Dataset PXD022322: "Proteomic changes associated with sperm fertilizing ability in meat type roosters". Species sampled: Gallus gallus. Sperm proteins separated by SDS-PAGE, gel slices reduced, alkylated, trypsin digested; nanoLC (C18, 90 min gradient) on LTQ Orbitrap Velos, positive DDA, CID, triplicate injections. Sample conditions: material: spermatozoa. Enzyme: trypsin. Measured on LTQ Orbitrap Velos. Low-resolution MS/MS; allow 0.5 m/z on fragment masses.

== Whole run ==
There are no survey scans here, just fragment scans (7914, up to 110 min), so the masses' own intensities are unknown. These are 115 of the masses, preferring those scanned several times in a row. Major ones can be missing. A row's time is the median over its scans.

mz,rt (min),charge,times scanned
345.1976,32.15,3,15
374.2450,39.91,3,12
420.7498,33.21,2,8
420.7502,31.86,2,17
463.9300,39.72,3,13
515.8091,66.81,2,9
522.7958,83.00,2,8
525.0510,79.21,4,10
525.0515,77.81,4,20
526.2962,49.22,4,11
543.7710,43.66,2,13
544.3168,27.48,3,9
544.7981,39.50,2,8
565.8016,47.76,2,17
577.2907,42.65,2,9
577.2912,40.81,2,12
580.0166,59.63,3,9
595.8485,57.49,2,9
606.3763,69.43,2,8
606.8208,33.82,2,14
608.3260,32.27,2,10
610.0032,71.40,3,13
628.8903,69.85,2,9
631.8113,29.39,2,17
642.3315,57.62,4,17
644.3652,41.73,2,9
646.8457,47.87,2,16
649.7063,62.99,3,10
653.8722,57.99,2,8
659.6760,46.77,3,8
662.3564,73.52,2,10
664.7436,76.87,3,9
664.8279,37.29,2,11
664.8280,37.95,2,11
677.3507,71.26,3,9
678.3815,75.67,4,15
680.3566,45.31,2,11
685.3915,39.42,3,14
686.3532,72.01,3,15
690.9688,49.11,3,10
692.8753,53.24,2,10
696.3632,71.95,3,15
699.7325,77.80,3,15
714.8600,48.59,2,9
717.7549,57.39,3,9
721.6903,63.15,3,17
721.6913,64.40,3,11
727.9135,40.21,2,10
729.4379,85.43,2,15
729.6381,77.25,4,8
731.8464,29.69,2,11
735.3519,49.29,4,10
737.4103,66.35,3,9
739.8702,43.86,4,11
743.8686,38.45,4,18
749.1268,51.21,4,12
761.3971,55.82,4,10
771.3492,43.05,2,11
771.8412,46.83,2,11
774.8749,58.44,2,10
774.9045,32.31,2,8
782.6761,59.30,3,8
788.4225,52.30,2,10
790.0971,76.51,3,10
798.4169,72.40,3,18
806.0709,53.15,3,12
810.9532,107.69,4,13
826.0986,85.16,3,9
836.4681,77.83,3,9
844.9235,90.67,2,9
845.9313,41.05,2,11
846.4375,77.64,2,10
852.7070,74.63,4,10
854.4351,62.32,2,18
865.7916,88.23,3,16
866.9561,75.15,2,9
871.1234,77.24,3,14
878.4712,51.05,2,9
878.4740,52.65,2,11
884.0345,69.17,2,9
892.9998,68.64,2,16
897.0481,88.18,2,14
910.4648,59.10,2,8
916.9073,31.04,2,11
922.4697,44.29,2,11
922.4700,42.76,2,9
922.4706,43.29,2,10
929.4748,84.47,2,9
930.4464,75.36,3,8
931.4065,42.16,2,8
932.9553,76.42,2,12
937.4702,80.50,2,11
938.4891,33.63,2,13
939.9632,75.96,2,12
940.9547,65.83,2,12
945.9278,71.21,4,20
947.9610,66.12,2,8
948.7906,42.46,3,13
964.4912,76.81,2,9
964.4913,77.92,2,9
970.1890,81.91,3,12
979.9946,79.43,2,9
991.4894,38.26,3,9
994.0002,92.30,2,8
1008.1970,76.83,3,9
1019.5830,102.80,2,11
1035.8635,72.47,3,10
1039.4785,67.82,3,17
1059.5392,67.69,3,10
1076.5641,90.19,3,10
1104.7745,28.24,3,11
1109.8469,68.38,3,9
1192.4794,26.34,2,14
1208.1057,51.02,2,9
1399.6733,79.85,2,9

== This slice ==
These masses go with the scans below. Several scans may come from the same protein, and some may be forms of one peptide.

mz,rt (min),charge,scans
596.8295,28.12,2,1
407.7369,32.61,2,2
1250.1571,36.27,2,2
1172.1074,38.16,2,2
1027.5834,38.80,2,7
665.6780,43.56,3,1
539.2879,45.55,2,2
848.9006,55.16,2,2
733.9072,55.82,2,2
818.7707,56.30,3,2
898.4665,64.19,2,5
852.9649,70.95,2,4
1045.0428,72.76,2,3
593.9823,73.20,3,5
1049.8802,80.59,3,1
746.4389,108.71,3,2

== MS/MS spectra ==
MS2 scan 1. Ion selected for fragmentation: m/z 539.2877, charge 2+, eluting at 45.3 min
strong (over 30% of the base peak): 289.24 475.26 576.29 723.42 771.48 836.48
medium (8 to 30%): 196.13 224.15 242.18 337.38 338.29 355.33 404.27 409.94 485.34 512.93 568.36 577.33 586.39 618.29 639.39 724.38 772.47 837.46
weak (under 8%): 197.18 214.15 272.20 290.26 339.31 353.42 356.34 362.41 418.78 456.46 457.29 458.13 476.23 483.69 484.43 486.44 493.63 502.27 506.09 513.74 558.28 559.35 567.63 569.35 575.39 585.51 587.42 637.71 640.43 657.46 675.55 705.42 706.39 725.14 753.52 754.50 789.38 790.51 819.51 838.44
Best match: QLLFTADNR (near certain)
From: Fructose-bisphosphate aldolase (ALDOA, A0A8V0X091)
Labelled peaks: 289.24 = y2; 404.27 = y3; 475.26 = y4; 576.29 = y5; 723.42 = y6; 836.48 = y7; 418.78 = y7^2; 242.18 = b2; 355.33 = b3; 502.27 = b4; 789.38 = b7; 272.20 = y2-17; 457.29 = y4-18; 558.28 = y5-18; 559.35 = y5-17; 705.42 = y6-18; 819.51 = y7-17; 409.94 = y7-18^2; 224.15 = b2-18; 337.38 = b3-18; 338.29 = b3-17; 484.43 = b4-18; 485.34 = b4-17; 586.39 = b5-17; 657.46 = b6-17; 771.48 = b7-18; 214.15 = a2; 575.39 = a5; 356.34 = b3 iso1; 458.13 = y4-18 iso1; 476.23 = y4 iso1; 486.44 = b4-17 iso1; 577.33 = y5 iso1; 587.42 = b5-17 iso1; 724.38 = y6 iso1; 790.51 = b7 iso1; 837.46 = y7 iso1

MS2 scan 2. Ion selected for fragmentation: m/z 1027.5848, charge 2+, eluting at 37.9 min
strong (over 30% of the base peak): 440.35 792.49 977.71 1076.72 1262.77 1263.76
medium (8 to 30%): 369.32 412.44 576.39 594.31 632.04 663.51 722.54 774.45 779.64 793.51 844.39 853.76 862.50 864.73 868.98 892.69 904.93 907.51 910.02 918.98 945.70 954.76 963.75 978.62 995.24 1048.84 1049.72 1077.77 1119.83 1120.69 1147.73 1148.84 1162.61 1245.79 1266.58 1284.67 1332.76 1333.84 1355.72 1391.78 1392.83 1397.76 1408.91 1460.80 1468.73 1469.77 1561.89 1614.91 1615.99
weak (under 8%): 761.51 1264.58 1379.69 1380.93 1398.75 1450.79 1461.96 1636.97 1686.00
Best match: RIVAPGKGILAADESTGSIAK (near certain)
From: Fructose-bisphosphate aldolase (ALDOA, A0A8V0X091)
Labelled peaks: 663.51 = y7; 792.49 = y8; 907.51 = y9; 1162.61 = y12; 1332.76 = y14; 1614.91 = y17; 1686.00 = y18; 369.32 = b3; 440.35 = b4; 594.31 = b6; 722.54 = b7; 779.64 = b8; 892.69 = b9; 1076.72 = b11; 1147.73 = b12; 1262.77 = b13; 632.04 = b13^2; 1391.78 = b14; 1636.97 = b17; 862.50 = b18^2; 954.76 = b20^2; 774.45 = y8-18; 761.51 = b8-18; 1245.79 = b13-17; 1561.89 = b16-18; 412.44 = a4; 864.73 = a9; 977.71 = a10; 1119.83 = a12; 1450.79 = a15; 576.39 = y6 or b6-18; 1460.80 = y15 or b15-18; 793.51 = y8 iso1; 1077.77 = b11 iso1; 1148.84 = b12 iso1; 1263.76 = b13 iso1; 1333.84 = y14 iso1; 1392.83 = b14 iso1; 1615.99 = y17 iso1

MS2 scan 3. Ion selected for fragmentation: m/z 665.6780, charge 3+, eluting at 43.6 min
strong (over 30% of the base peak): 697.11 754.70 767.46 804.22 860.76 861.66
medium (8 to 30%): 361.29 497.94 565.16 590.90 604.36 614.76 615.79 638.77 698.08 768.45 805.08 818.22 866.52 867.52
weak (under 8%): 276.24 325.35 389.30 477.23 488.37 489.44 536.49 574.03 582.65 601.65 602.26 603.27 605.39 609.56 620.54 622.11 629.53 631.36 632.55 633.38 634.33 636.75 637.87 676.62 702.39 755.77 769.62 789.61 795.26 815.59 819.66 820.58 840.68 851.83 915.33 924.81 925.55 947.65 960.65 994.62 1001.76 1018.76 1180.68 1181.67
Best match: M[Oxidation]KIVDVIGEKVYQDGER (near certain)
From: cAMP-dependent protein kinase type II regulatory subunit (PRKAR2A, A0A8V0Z8R3)
Labelled peaks: 361.29 = y3; 604.36 = y5; 767.46 = y6; 866.52 = y7; 994.62 = y8; 497.94 = y8^2; 1180.68 = y10; 590.90 = y10^2; 697.11 = y12^2; 754.70 = y13^2; 804.22 = y14^2; 860.76 = y15^2; 924.81 = y16^2; 276.24 = b2; 389.30 = b3; 488.37 = b4; 702.39 = b6; 815.59 = b7; 1001.76 = b9; 614.76 = b11^2; 818.22 = b14^2; 605.39 = y5 iso1; 768.45 = y6 iso1; 867.52 = y7 iso1

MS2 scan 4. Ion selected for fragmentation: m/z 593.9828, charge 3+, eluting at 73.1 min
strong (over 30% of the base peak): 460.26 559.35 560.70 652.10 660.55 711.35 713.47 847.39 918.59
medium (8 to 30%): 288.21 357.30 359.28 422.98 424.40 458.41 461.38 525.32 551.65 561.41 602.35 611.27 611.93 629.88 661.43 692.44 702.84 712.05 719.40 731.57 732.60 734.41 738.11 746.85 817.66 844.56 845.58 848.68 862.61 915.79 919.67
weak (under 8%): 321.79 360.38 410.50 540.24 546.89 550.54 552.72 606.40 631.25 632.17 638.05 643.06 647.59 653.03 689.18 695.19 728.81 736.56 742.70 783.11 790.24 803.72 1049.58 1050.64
Best match: KYSPEEIAMATVTALR (near certain)
From: Fructose-bisphosphate aldolase (ALDOA, A0A8V0X091)
Labelled peaks: 288.21 = y2; 359.28 = y3; 460.26 = y4; 559.35 = y5; 660.55 = y6; 731.57 = y7; 862.61 = y8; 734.41 = b6; 847.39 = b7; 424.40 = b7^2; 918.59 = b8; 1049.58 = b9; 525.32 = b9^2; 560.70 = b10^2; 611.27 = b11^2; 711.35 = b13^2; 746.85 = b14^2; 803.72 = b15^2; 422.98 = y8-18^2; 817.66 = y15-18^2; 602.35 = b11-18^2; 652.10 = b12-18^2; 738.11 = b14-18^2; 458.41 = y9-18^2 or b4-18; 360.38 = y3 iso1; 461.38 = y4 iso1; 661.43 = y6 iso1; 732.60 = y7 iso1; 919.67 = b8 iso1

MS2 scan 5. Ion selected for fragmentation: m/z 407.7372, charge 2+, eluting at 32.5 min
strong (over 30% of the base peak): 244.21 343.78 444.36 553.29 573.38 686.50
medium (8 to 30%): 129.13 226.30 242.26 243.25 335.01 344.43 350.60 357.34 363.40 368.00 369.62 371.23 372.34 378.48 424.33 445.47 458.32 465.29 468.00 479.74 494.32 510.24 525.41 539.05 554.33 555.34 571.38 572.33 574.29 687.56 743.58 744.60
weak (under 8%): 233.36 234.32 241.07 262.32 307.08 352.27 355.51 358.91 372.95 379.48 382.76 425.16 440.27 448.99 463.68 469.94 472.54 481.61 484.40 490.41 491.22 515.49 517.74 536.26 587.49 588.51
Best match: AGLESIPK (near certain)
From: Dynein axonemal heavy chain 1 (DNAH1, A0A8V1A4F4)
Labelled peaks: 244.21 = y2; 357.34 = y3; 444.36 = y4; 573.38 = y5; 686.50 = y6; 343.78 = y6^2; 743.58 = y7; 129.13 = b2; 242.26 = b3; 371.23 = b4; 458.32 = b5; 571.38 = b6; 226.30 = y2-18; 440.27 = b5-18; 553.29 = b6-18; 445.47 = y4 iso1; 554.33 = b6-18 iso1; 574.29 = y5 iso1; 687.56 = y6 iso1; 744.60 = y7 iso1

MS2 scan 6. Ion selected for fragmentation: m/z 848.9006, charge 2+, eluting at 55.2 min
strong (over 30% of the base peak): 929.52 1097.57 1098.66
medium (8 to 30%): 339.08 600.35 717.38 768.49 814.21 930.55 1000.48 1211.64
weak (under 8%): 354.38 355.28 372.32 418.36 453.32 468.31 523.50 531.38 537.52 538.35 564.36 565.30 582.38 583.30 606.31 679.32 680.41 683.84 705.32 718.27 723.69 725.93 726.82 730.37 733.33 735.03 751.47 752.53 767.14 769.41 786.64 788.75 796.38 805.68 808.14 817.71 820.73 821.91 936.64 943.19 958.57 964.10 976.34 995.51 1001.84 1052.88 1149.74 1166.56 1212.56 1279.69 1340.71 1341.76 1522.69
Best match: EVQENPAPDWLNER (near certain)
From: Dynein axonemal heavy chain 1 (DNAH1, A0A8V1A4F4)
Labelled peaks: 418.36 = y3; 531.38 = y4; 717.38 = y5; 929.52 = y7; 1000.48 = y8; 1097.57 = y9; 1211.64 = y10; 1340.71 = y11; 735.03 = y12^2; 600.35 = b5; 768.49 = b7; 1166.56 = b10; 1279.69 = b11; 1522.69 = b13; 339.08 = b3-18; 468.31 = b4-18; 582.38 = b5-18; 583.30 = b5-17; 679.32 = b6-18; 751.47 = b7-17; 718.27 = y5 iso1; 752.53 = b7-17 iso1; 769.41 = b7 iso1; 930.55 = y7 iso1; 1098.66 = y9 iso1; 1212.56 = y10 iso1; 1341.76 = y11 iso1

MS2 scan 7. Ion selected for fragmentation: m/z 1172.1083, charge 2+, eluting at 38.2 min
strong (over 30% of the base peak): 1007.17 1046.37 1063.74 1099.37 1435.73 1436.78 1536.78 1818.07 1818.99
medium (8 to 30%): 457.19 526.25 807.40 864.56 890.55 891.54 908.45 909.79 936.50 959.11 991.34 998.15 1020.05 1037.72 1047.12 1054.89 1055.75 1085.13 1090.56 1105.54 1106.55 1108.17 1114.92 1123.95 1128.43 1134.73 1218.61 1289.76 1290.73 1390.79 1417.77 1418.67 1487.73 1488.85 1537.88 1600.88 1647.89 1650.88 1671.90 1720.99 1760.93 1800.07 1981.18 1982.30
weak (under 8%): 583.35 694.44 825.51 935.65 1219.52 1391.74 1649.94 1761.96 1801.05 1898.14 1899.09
Best match: PHQYPALTPEQKQELHDIAK (near certain)
From: Fructose-bisphosphate aldolase (ALDOA, A0A8V0X091)
Labelled peaks: 583.35 = y5; 825.51 = y7; 1435.73 = y12; 1536.78 = y13; 1649.94 = y14; 1720.99 = y15; 1818.07 = y16; 909.79 = y16^2; 1981.18 = y17; 991.34 = y17^2; 526.25 = b4; 694.44 = b6; 807.40 = b7; 908.45 = b8; 1390.79 = b12; 1647.89 = b14; 1760.93 = b15; 1898.14 = b16; 1007.17 = b17^2; 1063.74 = b18^2; 1099.37 = b19^2; 935.65 = y8-18; 936.50 = y8-17; 1417.77 = y12-18; 1800.07 = y16-18; 890.55 = b8-18; 1391.74 = b12 iso1; 1418.67 = y12-18 iso1; 1436.78 = y12 iso1; 1537.88 = y13 iso1; 1761.96 = b15 iso1; 1818.99 = y16 iso1; 1899.09 = b16 iso1; 1982.30 = y17 iso1

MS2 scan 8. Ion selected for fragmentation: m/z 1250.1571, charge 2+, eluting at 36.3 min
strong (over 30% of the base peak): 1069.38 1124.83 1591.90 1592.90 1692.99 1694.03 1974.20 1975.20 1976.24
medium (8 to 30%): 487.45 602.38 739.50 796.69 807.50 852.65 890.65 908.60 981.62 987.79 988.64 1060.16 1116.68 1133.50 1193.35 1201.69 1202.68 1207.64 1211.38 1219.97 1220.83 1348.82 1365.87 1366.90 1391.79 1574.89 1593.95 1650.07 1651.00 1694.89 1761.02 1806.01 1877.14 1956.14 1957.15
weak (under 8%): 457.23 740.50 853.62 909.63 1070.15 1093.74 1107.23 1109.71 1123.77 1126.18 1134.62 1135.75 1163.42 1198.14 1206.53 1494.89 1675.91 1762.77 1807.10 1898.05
Against scan 7, this peptide measures about 156.10 Da heavier. The peaks in common include scan 7's b7, b8, b15 and b16. Shifted by that mass: scan 7's y5 to 739.50 (y6 here), y7 to 981.62 (y8 here), y12 to 1591.90 (y13 here), y13 to 1692.99 (y14 here), y14 to 1806.01 (y15 here).
Best match: PHQYPALTPEQKQELHDIAKR (near certain)
From: Fructose-bisphosphate aldolase (ALDOA, A0A8V0X091)
Labelled peaks: 487.45 = y4; 602.38 = y5; 739.50 = y6; 852.65 = y7; 981.62 = y8; 1109.71 = y9; 1365.87 = y11; 1494.89 = y12; 1591.90 = y13; 796.69 = y13^2; 1692.99 = y14; 1806.01 = y15; 1877.14 = y16; 1974.20 = y17; 987.79 = y17^2; 1069.38 = y18^2; 1133.50 = y19^2; 1201.69 = y20^2; 807.50 = b7; 908.60 = b8; 1134.62 = b10; 1761.02 = b15; 1898.05 = b16; 1163.42 = b20^2; 1220.83 = y10-17; 1348.82 = y11-17; 1574.89 = y13-17; 1675.91 = y14-17; 1956.14 = y17-18; 1060.16 = y18-18^2; 890.65 = b8-18; 1116.68 = b10-18; 853.62 = y7 iso1; 909.63 = b8 iso1; 1366.90 = y11 iso1; 1592.90 = y13 iso1; 1694.03 = y14 iso1; 1807.10 = y15 iso1; 1975.20 = y17 iso1

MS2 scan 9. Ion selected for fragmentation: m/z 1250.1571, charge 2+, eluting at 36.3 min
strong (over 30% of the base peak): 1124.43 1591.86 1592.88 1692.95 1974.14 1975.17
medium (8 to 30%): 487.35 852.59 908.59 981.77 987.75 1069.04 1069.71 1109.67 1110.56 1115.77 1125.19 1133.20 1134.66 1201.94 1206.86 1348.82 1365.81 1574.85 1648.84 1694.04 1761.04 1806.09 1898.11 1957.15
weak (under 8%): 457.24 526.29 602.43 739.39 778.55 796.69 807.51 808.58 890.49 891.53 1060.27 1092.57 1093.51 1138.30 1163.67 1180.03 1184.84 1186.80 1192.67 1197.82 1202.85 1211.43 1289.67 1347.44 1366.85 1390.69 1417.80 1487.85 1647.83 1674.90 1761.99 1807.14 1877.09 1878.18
Same precursor as scan 8 and at about the same time. The peaks in common include scan 8's y14, y15, y16, y17, y17^2, y18^2, y19^2 and y20^2.
Best match: PHQYPALTPEQKQELHDIAKR (near certain)
From: Fructose-bisphosphate aldolase (ALDOA, A0A8V0X091)
Labelled peaks: 487.35 = y4; 602.43 = y5; 739.39 = y6; 852.59 = y7; 981.77 = y8; 1109.67 = y9; 1365.81 = y11; 1591.86 = y13; 796.69 = y13^2; 1692.95 = y14; 1806.09 = y15; 1877.09 = y16; 1974.14 = y17; 987.75 = y17^2; 1069.04 = y18^2; 1133.20 = y19^2; 1201.94 = y20^2; 526.29 = b4; 807.51 = b7; 908.59 = b8; 1134.66 = b10; 1390.69 = b12; 1647.83 = b14; 1761.04 = b15; 1898.11 = b16; 1092.57 = y9-17; 1348.82 = y11-17; 1574.85 = y13-17; 1674.90 = y14-18; 1957.15 = y17-17; 1060.27 = y18-18^2; 1124.43 = y19-18^2; 1192.67 = y20-18^2; 890.49 = b8-18; 808.58 = b7 iso1; 1093.51 = y9-17 iso1; 1110.56 = y9 iso1; 1366.85 = y11 iso1; 1592.88 = y13 iso1; 1694.04 = y14 iso1; 1761.99 = b15 iso1; 1807.14 = y15 iso1; 1878.18 = y16 iso1; 1975.17 = y17 iso1

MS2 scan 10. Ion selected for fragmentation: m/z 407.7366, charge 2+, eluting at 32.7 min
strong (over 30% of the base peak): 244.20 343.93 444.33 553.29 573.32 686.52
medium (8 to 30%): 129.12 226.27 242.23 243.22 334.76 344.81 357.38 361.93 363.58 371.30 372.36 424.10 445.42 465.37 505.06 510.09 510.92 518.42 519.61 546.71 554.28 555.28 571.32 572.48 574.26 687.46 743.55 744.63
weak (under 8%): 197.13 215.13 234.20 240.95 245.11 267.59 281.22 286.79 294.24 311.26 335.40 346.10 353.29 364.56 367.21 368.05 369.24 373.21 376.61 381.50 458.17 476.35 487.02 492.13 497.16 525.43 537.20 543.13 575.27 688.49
The same precursor as scan 5 and at about the same time. Shared peaks include scan 5's b6, y2, y3, y4, y5, y6, y6^2 and y7.
Best match: AGLESIPK (near certain)
From: Dynein axonemal heavy chain 1 (DNAH1, A0A8V1A4F4)
Labelled peaks: 244.20 = y2; 357.38 = y3; 444.33 = y4; 573.32 = y5; 686.52 = y6; 343.93 = y6^2; 743.55 = y7; 372.36 = y7^2; 129.12 = b2; 242.23 = b3; 371.30 = b4; 571.32 = b6; 226.27 = y2-18; 353.29 = b4-18; 553.29 = b6-18; 445.42 = y4 iso1; 554.28 = b6-18 iso1; 572.48 = b6 iso1; 574.26 = y5 iso1; 687.46 = y6 iso1; 744.63 = y7 iso1

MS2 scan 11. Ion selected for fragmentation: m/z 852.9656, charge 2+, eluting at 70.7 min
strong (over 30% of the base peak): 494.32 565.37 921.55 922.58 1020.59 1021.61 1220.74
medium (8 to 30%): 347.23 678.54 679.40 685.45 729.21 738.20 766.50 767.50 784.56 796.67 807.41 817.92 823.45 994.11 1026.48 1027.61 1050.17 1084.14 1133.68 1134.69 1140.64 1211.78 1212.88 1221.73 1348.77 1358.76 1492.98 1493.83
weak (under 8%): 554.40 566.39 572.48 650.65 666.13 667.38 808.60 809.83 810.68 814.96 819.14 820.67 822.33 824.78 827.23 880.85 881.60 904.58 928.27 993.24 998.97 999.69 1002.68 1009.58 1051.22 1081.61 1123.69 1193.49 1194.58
Best match: IVGSQSLVNELAFTAR (near certain)
From: Delta(3,5)-Delta(2,4)-dienoyl-CoA isomerase, mitochondrial (ECH1, A0A8V0Y2T0)
Labelled peaks: 347.23 = y3; 494.32 = y4; 565.37 = y5; 678.54 = y6; 807.41 = y7; 921.55 = y8; 1020.59 = y9; 1133.68 = y10; 1220.74 = y11; 1348.77 = y12; 1492.98 = y14; 796.67 = y15^2; 572.48 = b6; 685.45 = b7; 784.56 = b8; 1027.61 = b10; 1140.64 = b11; 1211.78 = b12; 1358.76 = b13; 904.58 = y8-17; 1002.68 = y9-18; 554.40 = b6-18; 667.38 = b7-18; 766.50 = b8-18; 881.60 = b9-17; 1009.58 = b10-18; 1123.69 = b11-17; 999.69 = a10; 566.39 = y5 iso1; 679.40 = y6 iso1; 808.60 = y7 iso1; 922.58 = y8 iso1; 1021.61 = y9 iso1; 1134.69 = y10 iso1; 1212.88 = b12 iso1; 1221.73 = y11 iso1; 1493.83 = y14 iso1

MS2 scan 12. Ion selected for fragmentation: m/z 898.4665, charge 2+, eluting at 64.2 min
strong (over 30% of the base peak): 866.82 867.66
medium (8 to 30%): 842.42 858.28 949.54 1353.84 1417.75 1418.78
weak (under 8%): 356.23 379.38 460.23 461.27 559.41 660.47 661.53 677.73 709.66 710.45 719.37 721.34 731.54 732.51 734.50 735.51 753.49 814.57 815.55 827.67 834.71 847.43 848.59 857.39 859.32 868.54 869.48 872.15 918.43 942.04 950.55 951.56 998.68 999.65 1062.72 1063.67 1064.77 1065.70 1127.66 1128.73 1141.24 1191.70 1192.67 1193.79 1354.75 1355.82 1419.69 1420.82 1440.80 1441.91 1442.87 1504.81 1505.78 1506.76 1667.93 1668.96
Relative to scan 4, this peptide measures about 15.99 Da heavier. Shared peaks include scan 4's b6, b7, b8, y4, y5, y6 and y7.
Best match: KYSPEEIAM[Oxidation]ATVTALR (near certain)
From: Fructose-bisphosphate aldolase (ALDOA, A0A8V0X091)
Labelled peaks: 460.23 = y4; 559.41 = y5; 660.47 = y6; 731.54 = y7; 949.54 = y9; 1062.72 = y10; 1191.70 = y11; 1417.75 = y13; 709.66 = y13^2; 1504.81 = y14; 1667.93 = y15; 834.71 = y15^2; 734.50 = b6; 847.43 = b7; 918.43 = b8; 661.53 = y6 iso1; 732.51 = y7 iso1; 950.55 = y9 iso1; 1063.67 = y10 iso1; 1192.67 = y11 iso1; 1418.78 = y13 iso1; 1505.78 = y14 iso1; 1668.96 = y15 iso1

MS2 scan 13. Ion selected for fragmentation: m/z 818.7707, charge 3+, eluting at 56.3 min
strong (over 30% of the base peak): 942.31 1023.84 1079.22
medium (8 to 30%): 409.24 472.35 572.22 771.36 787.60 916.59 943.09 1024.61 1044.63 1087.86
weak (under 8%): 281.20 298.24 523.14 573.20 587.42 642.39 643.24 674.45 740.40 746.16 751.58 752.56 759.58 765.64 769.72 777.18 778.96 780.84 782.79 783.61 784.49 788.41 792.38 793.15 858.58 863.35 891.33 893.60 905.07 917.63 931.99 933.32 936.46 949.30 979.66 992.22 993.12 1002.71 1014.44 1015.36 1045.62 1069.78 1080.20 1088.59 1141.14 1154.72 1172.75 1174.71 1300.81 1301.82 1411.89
Best match: [Acetyl]-THQYPALTAEQKKELSDIALR (near certain)
From: a variant or close relative of Fructose-bisphosphate aldolase (ALDOA, A0A8V0X091)
Labelled peaks: 472.35 = y4; 587.42 = y5; 674.45 = y6; 787.60 = y7; 916.59 = y8; 1044.63 = y9; 1172.75 = y10; 1300.81 = y11; 893.60 = y16^2; 942.31 = y17^2; 1023.84 = y18^2; 1087.86 = y19^2; 771.36 = y20^3; 281.20 = b2; 409.24 = b3; 572.22 = b4; 740.40 = b6; 992.22 = b17^2; 1411.89 = y12-18; 936.46 = b8-18; 573.20 = b4 iso1; 788.41 = y7 iso1; 917.63 = y8 iso1; 1045.62 = y9 iso1; 1301.82 = y11 iso1

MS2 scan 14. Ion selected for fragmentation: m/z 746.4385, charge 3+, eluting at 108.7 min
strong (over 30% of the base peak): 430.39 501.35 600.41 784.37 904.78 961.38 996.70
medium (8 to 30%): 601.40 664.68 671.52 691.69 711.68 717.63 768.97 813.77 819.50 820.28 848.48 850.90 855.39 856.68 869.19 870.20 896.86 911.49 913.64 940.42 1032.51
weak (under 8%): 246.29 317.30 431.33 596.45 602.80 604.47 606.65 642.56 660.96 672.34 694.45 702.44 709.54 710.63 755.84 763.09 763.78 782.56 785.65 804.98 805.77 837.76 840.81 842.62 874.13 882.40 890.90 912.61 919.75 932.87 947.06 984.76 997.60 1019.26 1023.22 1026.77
Best match: VFPDKAALLQGALELAVAIAAR (near certain)
From: Delta(3,5)-Delta(2,4)-dienoyl-CoA isomerase, mitochondrial (ECH1, A0A8V0Y2T0)
Labelled peaks: 246.29 = y2; 317.30 = y3; 430.39 = y4; 501.35 = y5; 600.41 = y6; 671.52 = y7; 913.64 = y9; 1026.77 = y10; 664.68 = y20^3; 842.62 = b8; 819.50 = b16^2; 869.19 = b17^2; 904.78 = b18^2; 961.38 = b19^2; 1032.51 = b21^2; 784.37 = b15^2 or y8; 431.33 = y4 iso1; 601.40 = y6 iso1; 672.34 = y7 iso1

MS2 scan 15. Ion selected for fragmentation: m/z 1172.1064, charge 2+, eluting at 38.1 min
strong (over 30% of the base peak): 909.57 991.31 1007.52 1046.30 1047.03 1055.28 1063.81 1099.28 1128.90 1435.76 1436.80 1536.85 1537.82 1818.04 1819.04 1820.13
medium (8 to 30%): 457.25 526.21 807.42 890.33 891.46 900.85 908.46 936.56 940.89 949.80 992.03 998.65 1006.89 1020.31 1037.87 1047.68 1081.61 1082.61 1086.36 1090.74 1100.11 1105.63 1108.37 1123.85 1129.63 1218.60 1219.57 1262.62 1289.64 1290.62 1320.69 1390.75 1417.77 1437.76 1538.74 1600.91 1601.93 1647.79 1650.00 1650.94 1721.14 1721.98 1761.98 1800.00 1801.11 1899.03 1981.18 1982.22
Same precursor as scan 7 and at about the same time. The peaks in common include scan 7's b19^2, y12, y13, y14, y16, y16^2, y17 and y17^2.
Best match: PHQYPALTPEQKQELHDIAK (near certain)
From: Fructose-bisphosphate aldolase (ALDOA, A0A8V0X091)
Labelled peaks: 1081.61 = y9; 1435.76 = y12; 1536.85 = y13; 1650.00 = y14; 1818.04 = y16; 909.57 = y16^2; 1981.18 = y17; 991.31 = y17^2; 1055.28 = y18^2; 1123.85 = y19^2; 526.21 = b4; 807.42 = b7; 908.46 = b8; 1262.62 = b11; 1390.75 = b12; 1647.79 = b14; 1063.81 = b18^2; 1099.28 = b19^2; 936.56 = y8-17; 1320.69 = y11-18; 1417.77 = y12-18; 1800.00 = y16-18; 1046.30 = y18-18^2; 1082.61 = y9 iso1; 1436.80 = y12 iso1; 1650.94 = y14 iso1; 1801.11 = y16-18 iso1; 1819.04 = y16 iso1; 1982.22 = y17 iso1

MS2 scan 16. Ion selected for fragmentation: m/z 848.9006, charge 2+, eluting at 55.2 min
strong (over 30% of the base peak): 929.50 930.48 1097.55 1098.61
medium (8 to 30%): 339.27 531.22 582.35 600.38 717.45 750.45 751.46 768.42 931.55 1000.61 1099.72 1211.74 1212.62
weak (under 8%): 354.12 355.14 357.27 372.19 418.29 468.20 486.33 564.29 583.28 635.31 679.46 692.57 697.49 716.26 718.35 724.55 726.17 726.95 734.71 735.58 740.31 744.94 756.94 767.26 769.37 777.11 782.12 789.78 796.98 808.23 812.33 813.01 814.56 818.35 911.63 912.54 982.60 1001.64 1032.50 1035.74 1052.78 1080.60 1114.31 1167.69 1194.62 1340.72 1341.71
The same precursor as scan 6 and at about the same time. The peaks in common include scan 6's y3, y4, y5, y7, y8, y9, y10 and y11.
Best match: EVQENPAPDWLNER (near certain)
From: Dynein axonemal heavy chain 1 (DNAH1, A0A8V1A4F4)
Labelled peaks: 418.29 = y3; 531.22 = y4; 717.45 = y5; 929.50 = y7; 1000.61 = y8; 1097.55 = y9; 1211.74 = y10; 1340.72 = y11; 357.27 = b3; 486.33 = b4; 600.38 = b5; 697.49 = b6; 768.42 = b7; 982.60 = y8-18; 1080.60 = y9-17; 1194.62 = y10-17; 339.27 = b3-18; 468.20 = b4-18; 582.35 = b5-18; 679.46 = b6-18; 750.45 = b7-18; 718.35 = y5 iso1; 769.37 = b7 iso1; 930.48 = y7 iso1; 1001.64 = y8 iso1; 1098.61 = y9 iso1; 1212.62 = y10 iso1; 1341.71 = y11 iso1

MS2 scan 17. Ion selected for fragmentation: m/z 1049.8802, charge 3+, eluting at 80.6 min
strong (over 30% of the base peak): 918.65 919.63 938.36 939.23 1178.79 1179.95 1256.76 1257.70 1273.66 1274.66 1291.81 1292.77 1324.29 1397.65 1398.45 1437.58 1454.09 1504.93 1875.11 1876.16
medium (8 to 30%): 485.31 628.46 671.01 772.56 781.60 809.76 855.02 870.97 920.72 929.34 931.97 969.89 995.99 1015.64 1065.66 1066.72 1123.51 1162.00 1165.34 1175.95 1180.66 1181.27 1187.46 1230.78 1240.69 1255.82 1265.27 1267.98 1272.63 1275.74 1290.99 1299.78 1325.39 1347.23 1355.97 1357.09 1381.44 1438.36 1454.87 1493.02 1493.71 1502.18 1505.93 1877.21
Best match: QLLFTADNRVDPC[Carbamidomethyl]IGGVILFHETLYQK (near certain)
From: Fructose-bisphosphate aldolase (ALDOA, A0A8V0X091)
Labelled peaks: 781.60 = y6; 918.65 = y7; 1065.66 = y8; 1178.79 = y9; 1291.81 = y10; 1504.93 = y13; 809.76 = y14^2; 1875.11 = y16; 938.36 = y16^2; 1123.51 = y19^2; 1397.65 = y24^2; 931.97 = y24^3; 1454.09 = y25^2; 969.89 = y25^3; 1355.97 = b24^2; 1437.58 = b25^2; 485.31 = b4-17; 772.56 = b7-17; 1255.82 = b11-18; 1256.76 = b11-17; 929.34 = b17^2 or y16-18^2; 919.63 = y7 iso1; 1066.72 = y8 iso1; 1179.95 = y9 iso1; 1257.70 = b11-17 iso1; 1292.77 = y10 iso1; 1505.93 = y13 iso1; 1876.16 = y16 iso1

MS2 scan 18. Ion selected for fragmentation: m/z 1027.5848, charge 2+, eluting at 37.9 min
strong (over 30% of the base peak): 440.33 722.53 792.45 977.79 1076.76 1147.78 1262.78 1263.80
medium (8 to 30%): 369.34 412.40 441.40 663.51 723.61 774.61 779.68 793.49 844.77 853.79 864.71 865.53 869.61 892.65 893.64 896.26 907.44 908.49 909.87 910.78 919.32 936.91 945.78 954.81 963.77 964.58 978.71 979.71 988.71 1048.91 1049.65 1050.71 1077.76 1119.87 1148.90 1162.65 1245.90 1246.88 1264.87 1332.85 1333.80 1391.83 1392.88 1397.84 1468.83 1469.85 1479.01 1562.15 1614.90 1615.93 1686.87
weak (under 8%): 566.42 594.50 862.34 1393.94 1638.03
The same precursor as scan 2 and at about the same time. Recurring here: that scan's b18^2, b20^2, y7, y8, y9, y12, y14 and y17.
Best match: RIVAPGKGILAADESTGSIAK (near certain)
From: Fructose-bisphosphate aldolase (ALDOA, A0A8V0X091)
Labelled peaks: 663.51 = y7; 792.45 = y8; 907.44 = y9; 1049.65 = y11; 1162.65 = y12; 1332.85 = y14; 1614.90 = y17; 369.34 = b3; 440.33 = b4; 594.50 = b6; 722.53 = b7; 779.68 = b8; 892.65 = b9; 1076.76 = b11; 1147.78 = b12; 1262.78 = b13; 1391.83 = b14; 1479.01 = b15; 862.34 = b18^2; 954.81 = b20^2; 988.71 = b10-17; 412.40 = a4; 566.42 = a6; 864.71 = a9; 441.40 = b4 iso1; 723.61 = b7 iso1; 793.49 = y8 iso1; 893.64 = b9 iso1; 908.49 = y9 iso1; 1050.71 = y11 iso1; 1077.76 = b11 iso1; 1148.90 = b12 iso1; 1263.80 = b13 iso1; 1333.80 = y14 iso1; 1392.88 = b14 iso1

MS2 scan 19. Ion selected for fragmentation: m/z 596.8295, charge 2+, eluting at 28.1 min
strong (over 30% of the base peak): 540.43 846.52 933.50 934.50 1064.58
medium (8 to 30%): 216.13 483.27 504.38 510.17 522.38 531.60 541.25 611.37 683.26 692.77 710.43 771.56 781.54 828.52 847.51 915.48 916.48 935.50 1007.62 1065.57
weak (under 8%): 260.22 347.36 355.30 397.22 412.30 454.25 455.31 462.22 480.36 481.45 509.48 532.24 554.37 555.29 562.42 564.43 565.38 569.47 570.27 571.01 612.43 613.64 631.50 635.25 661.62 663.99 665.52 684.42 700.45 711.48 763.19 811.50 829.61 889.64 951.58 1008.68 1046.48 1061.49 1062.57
Best match: KGPEAVTYSKL (near certain)
From: Delta(3,5)-Delta(2,4)-dienoyl-CoA isomerase, mitochondrial (ECH1, A0A8V0Y2T0)
Labelled peaks: 260.22 = y2; 510.17 = y4; 611.37 = y5; 710.43 = y6; 781.54 = y7; 1007.62 = y9; 504.38 = y9^2; 1064.58 = y10; 412.30 = b4; 483.27 = b5; 683.26 = b7; 846.52 = b8; 933.50 = b9; 1061.49 = b10; 531.60 = b10^2; 1046.48 = y10-18; 564.43 = b6-18; 565.38 = b6-17; 828.52 = b8-18; 915.48 = b9-18; 554.37 = a6; 612.43 = y5 iso1; 684.42 = b7 iso1; 711.48 = y6 iso1; 847.51 = b8 iso1; 934.50 = b9 iso1; 1008.68 = y9 iso1; 1065.57 = y10 iso1

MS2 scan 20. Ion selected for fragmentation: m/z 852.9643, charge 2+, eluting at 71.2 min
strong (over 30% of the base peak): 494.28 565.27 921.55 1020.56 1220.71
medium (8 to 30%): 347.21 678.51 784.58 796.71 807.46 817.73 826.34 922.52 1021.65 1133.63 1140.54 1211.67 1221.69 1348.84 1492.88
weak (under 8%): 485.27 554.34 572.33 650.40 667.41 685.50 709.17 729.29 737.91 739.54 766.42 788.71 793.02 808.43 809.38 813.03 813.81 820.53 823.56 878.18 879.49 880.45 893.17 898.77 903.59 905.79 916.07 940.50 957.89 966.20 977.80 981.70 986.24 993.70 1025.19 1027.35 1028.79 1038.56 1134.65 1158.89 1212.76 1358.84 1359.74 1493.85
The same precursor as scan 11. The peaks in common include scan 11's y7, y8, y9, y10, y11, y12, y14 and y15^2.
Best match: IVGSQSLVNELAFTAR (near certain)
From: Delta(3,5)-Delta(2,4)-dienoyl-CoA isomerase, mitochondrial (ECH1, A0A8V0Y2T0)
Labelled peaks: 347.21 = y3; 494.28 = y4; 565.27 = y5; 678.51 = y6; 807.46 = y7; 921.55 = y8; 1020.56 = y9; 1133.63 = y10; 1220.71 = y11; 1348.84 = y12; 1492.88 = y14; 796.71 = y15^2; 485.27 = b5; 572.33 = b6; 685.50 = b7; 784.58 = b8; 1140.54 = b11; 1211.67 = b12; 1358.84 = b13; 903.59 = y8-18; 554.34 = b6-18; 667.41 = b7-18; 766.42 = b8-18; 880.45 = b9-18; 808.43 = y7 iso1; 922.52 = y8 iso1; 1021.65 = y9 iso1; 1134.65 = y10 iso1; 1212.76 = b12 iso1; 1221.69 = y11 iso1; 1493.85 = y14 iso1

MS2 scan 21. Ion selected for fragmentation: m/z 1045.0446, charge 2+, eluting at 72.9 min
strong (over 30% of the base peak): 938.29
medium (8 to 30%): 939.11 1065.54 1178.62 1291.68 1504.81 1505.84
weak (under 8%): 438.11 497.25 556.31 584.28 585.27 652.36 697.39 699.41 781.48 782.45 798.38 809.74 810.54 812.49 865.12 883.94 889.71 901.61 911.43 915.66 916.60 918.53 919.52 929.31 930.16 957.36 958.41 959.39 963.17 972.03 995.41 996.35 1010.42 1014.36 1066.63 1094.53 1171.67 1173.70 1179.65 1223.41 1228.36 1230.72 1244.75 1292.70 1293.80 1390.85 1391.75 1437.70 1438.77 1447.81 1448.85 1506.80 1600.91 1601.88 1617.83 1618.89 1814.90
Against scan 17, the neutral mass is about 1058.54 Da lighter. The peaks in common include scan 17's y6, y7, y8, y9, y10, y13, y14^2 and y16^2.
Best match: VDPC[Carbamidomethyl]IGGVILFHETLYQK (near certain)
From: Fructose-bisphosphate aldolase (ALDOA, A0A8V0X091)
Labelled peaks: 652.36 = y5; 781.48 = y6; 918.53 = y7; 1065.54 = y8; 1178.62 = y9; 1291.68 = y10; 1447.81 = y12; 1504.81 = y13; 1617.83 = y14; 809.74 = y14^2; 938.29 = y16^2; 995.41 = y17^2; 585.27 = b5; 699.41 = b7; 798.38 = b8; 911.43 = b9; 1437.70 = b13; 1814.90 = b16; 919.52 = y7 iso1; 1066.63 = y8 iso1; 1179.65 = y9 iso1; 1292.70 = y10 iso1; 1438.77 = b13 iso1; 1448.85 = y12 iso1; 1505.84 = y13 iso1; 1618.89 = y14 iso1

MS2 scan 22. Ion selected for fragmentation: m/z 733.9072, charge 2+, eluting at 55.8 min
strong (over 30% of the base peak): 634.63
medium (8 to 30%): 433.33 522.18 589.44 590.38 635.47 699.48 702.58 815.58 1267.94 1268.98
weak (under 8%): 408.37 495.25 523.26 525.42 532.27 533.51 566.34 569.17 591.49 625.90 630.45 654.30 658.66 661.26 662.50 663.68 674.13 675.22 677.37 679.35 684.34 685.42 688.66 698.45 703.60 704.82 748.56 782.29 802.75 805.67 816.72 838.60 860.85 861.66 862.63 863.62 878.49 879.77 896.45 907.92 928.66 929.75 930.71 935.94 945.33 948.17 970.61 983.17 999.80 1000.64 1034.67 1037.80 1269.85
Best match: QAPGNALLLGVGGSGR (near certain)
From: Dynein axonemal heavy chain 1 (DNAH1, A0A8V1A4F4)
Labelled peaks: 433.33 = y5; 532.27 = y6; 589.44 = y7; 702.58 = y8; 815.58 = y9; 928.66 = y10; 999.80 = y11; 1267.94 = y14; 634.63 = y14^2; 878.49 = b9; 1034.67 = b11; 685.42 = y8-17; 522.18 = b6-17; 748.56 = b8-17; 861.66 = b9-17; 523.26 = b6-17 iso1; 590.38 = y7 iso1; 703.60 = y8 iso1; 816.72 = y9 iso1; 862.63 = b9-17 iso1; 929.75 = y10 iso1; 1000.64 = y11 iso1; 1268.98 = y14 iso1

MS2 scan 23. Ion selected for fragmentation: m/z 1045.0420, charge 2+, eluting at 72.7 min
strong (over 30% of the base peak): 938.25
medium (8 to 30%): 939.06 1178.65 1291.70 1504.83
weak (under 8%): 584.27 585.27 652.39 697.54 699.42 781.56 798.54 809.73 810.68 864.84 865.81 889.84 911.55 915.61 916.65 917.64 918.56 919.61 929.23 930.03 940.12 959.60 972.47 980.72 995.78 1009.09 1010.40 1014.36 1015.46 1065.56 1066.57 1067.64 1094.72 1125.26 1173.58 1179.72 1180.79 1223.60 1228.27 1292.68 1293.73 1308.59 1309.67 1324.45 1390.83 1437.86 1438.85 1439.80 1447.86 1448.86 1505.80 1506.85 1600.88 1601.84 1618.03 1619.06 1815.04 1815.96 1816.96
Same precursor as scan 21 and at about the same time. Shared peaks include scan 21's y9, y10, y12, y13, y14, y14^2, y16^2 and y17^2.
Best match: VDPC[Carbamidomethyl]IGGVILFHETLYQK (near certain)
From: Fructose-bisphosphate aldolase (ALDOA, A0A8V0X091)
Labelled peaks: 652.39 = y5; 781.56 = y6; 918.56 = y7; 1065.56 = y8; 1178.65 = y9; 1291.70 = y10; 1447.86 = y12; 1504.83 = y13; 1618.03 = y14; 809.73 = y14^2; 938.25 = y16^2; 995.78 = y17^2; 585.27 = b5; 798.54 = b8; 911.55 = b9; 1308.59 = b12; 1437.86 = b13; 919.61 = y7 iso1; 1066.57 = y8 iso1; 1179.72 = y9 iso1; 1292.68 = y10 iso1; 1309.67 = b12 iso1; 1438.85 = b13 iso1; 1448.86 = y12 iso1; 1505.80 = y13 iso1; 1619.06 = y14 iso1

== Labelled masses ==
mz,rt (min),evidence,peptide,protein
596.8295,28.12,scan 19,KGPEAVTYSKL,ECH1
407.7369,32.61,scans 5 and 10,AGLESIPK,DNAH1
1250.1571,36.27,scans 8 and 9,PHQYPALTPEQKQELHDIAKR,ALDOA
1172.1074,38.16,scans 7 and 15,PHQYPALTPEQKQELHDIAK,ALDOA
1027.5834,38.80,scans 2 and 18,RIVAPGKGILAADESTGSIAK,ALDOA
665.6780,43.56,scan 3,M[Oxidation]KIVDVIGEKVYQDGER,PRKAR2A
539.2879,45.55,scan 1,QLLFTADNR,ALDOA
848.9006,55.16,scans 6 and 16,EVQENPAPDWLNER,DNAH1
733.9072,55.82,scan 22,QAPGNALLLGVGGSGR,DNAH1
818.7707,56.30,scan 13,[Acetyl]-THQYPALTAEQKKELSDIALR,a variant or close relative of ALDOA
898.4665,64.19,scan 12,KYSPEEIAM[Oxidation]ATVTALR,ALDOA
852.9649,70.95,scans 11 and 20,IVGSQSLVNELAFTAR,ECH1
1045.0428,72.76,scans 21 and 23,VDPC[Carbamidomethyl]IGGVILFHETLYQK,ALDOA
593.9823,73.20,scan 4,KYSPEEIAMATVTALR,ALDOA
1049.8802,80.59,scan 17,QLLFTADNRVDPC[Carbamidomethyl]IGGVILFHETLYQK,ALDOA
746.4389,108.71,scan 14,VFPDKAALLQGALELAVAIAAR,ECH1

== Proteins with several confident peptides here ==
- Scans 1, 2, 4, 7, 8, 9, 12, 13, 15, 17, 18, 21 and 23: 8 peptides of Fructose-bisphosphate aldolase (ALDOA, A0A8V0X091) or of its close relatives.
- Scans 5, 6, 10, 16 and 22: 3 peptides of Dynein axonemal heavy chain 1 (DNAH1, A0A8V1A4F4). These scans cover residues 2535-2550, 2590-2597 and 3514-3527 of its 4223 residues.
- Scans 11, 14, 19 and 20: 3 peptides of Delta(3,5)-Delta(2,4)-dienoyl-CoA isomerase, mitochondrial (ECH1, A0A8V0Y2T0). These scans cover residues 344-359, 375-396 and 447-457 of its 457 residues.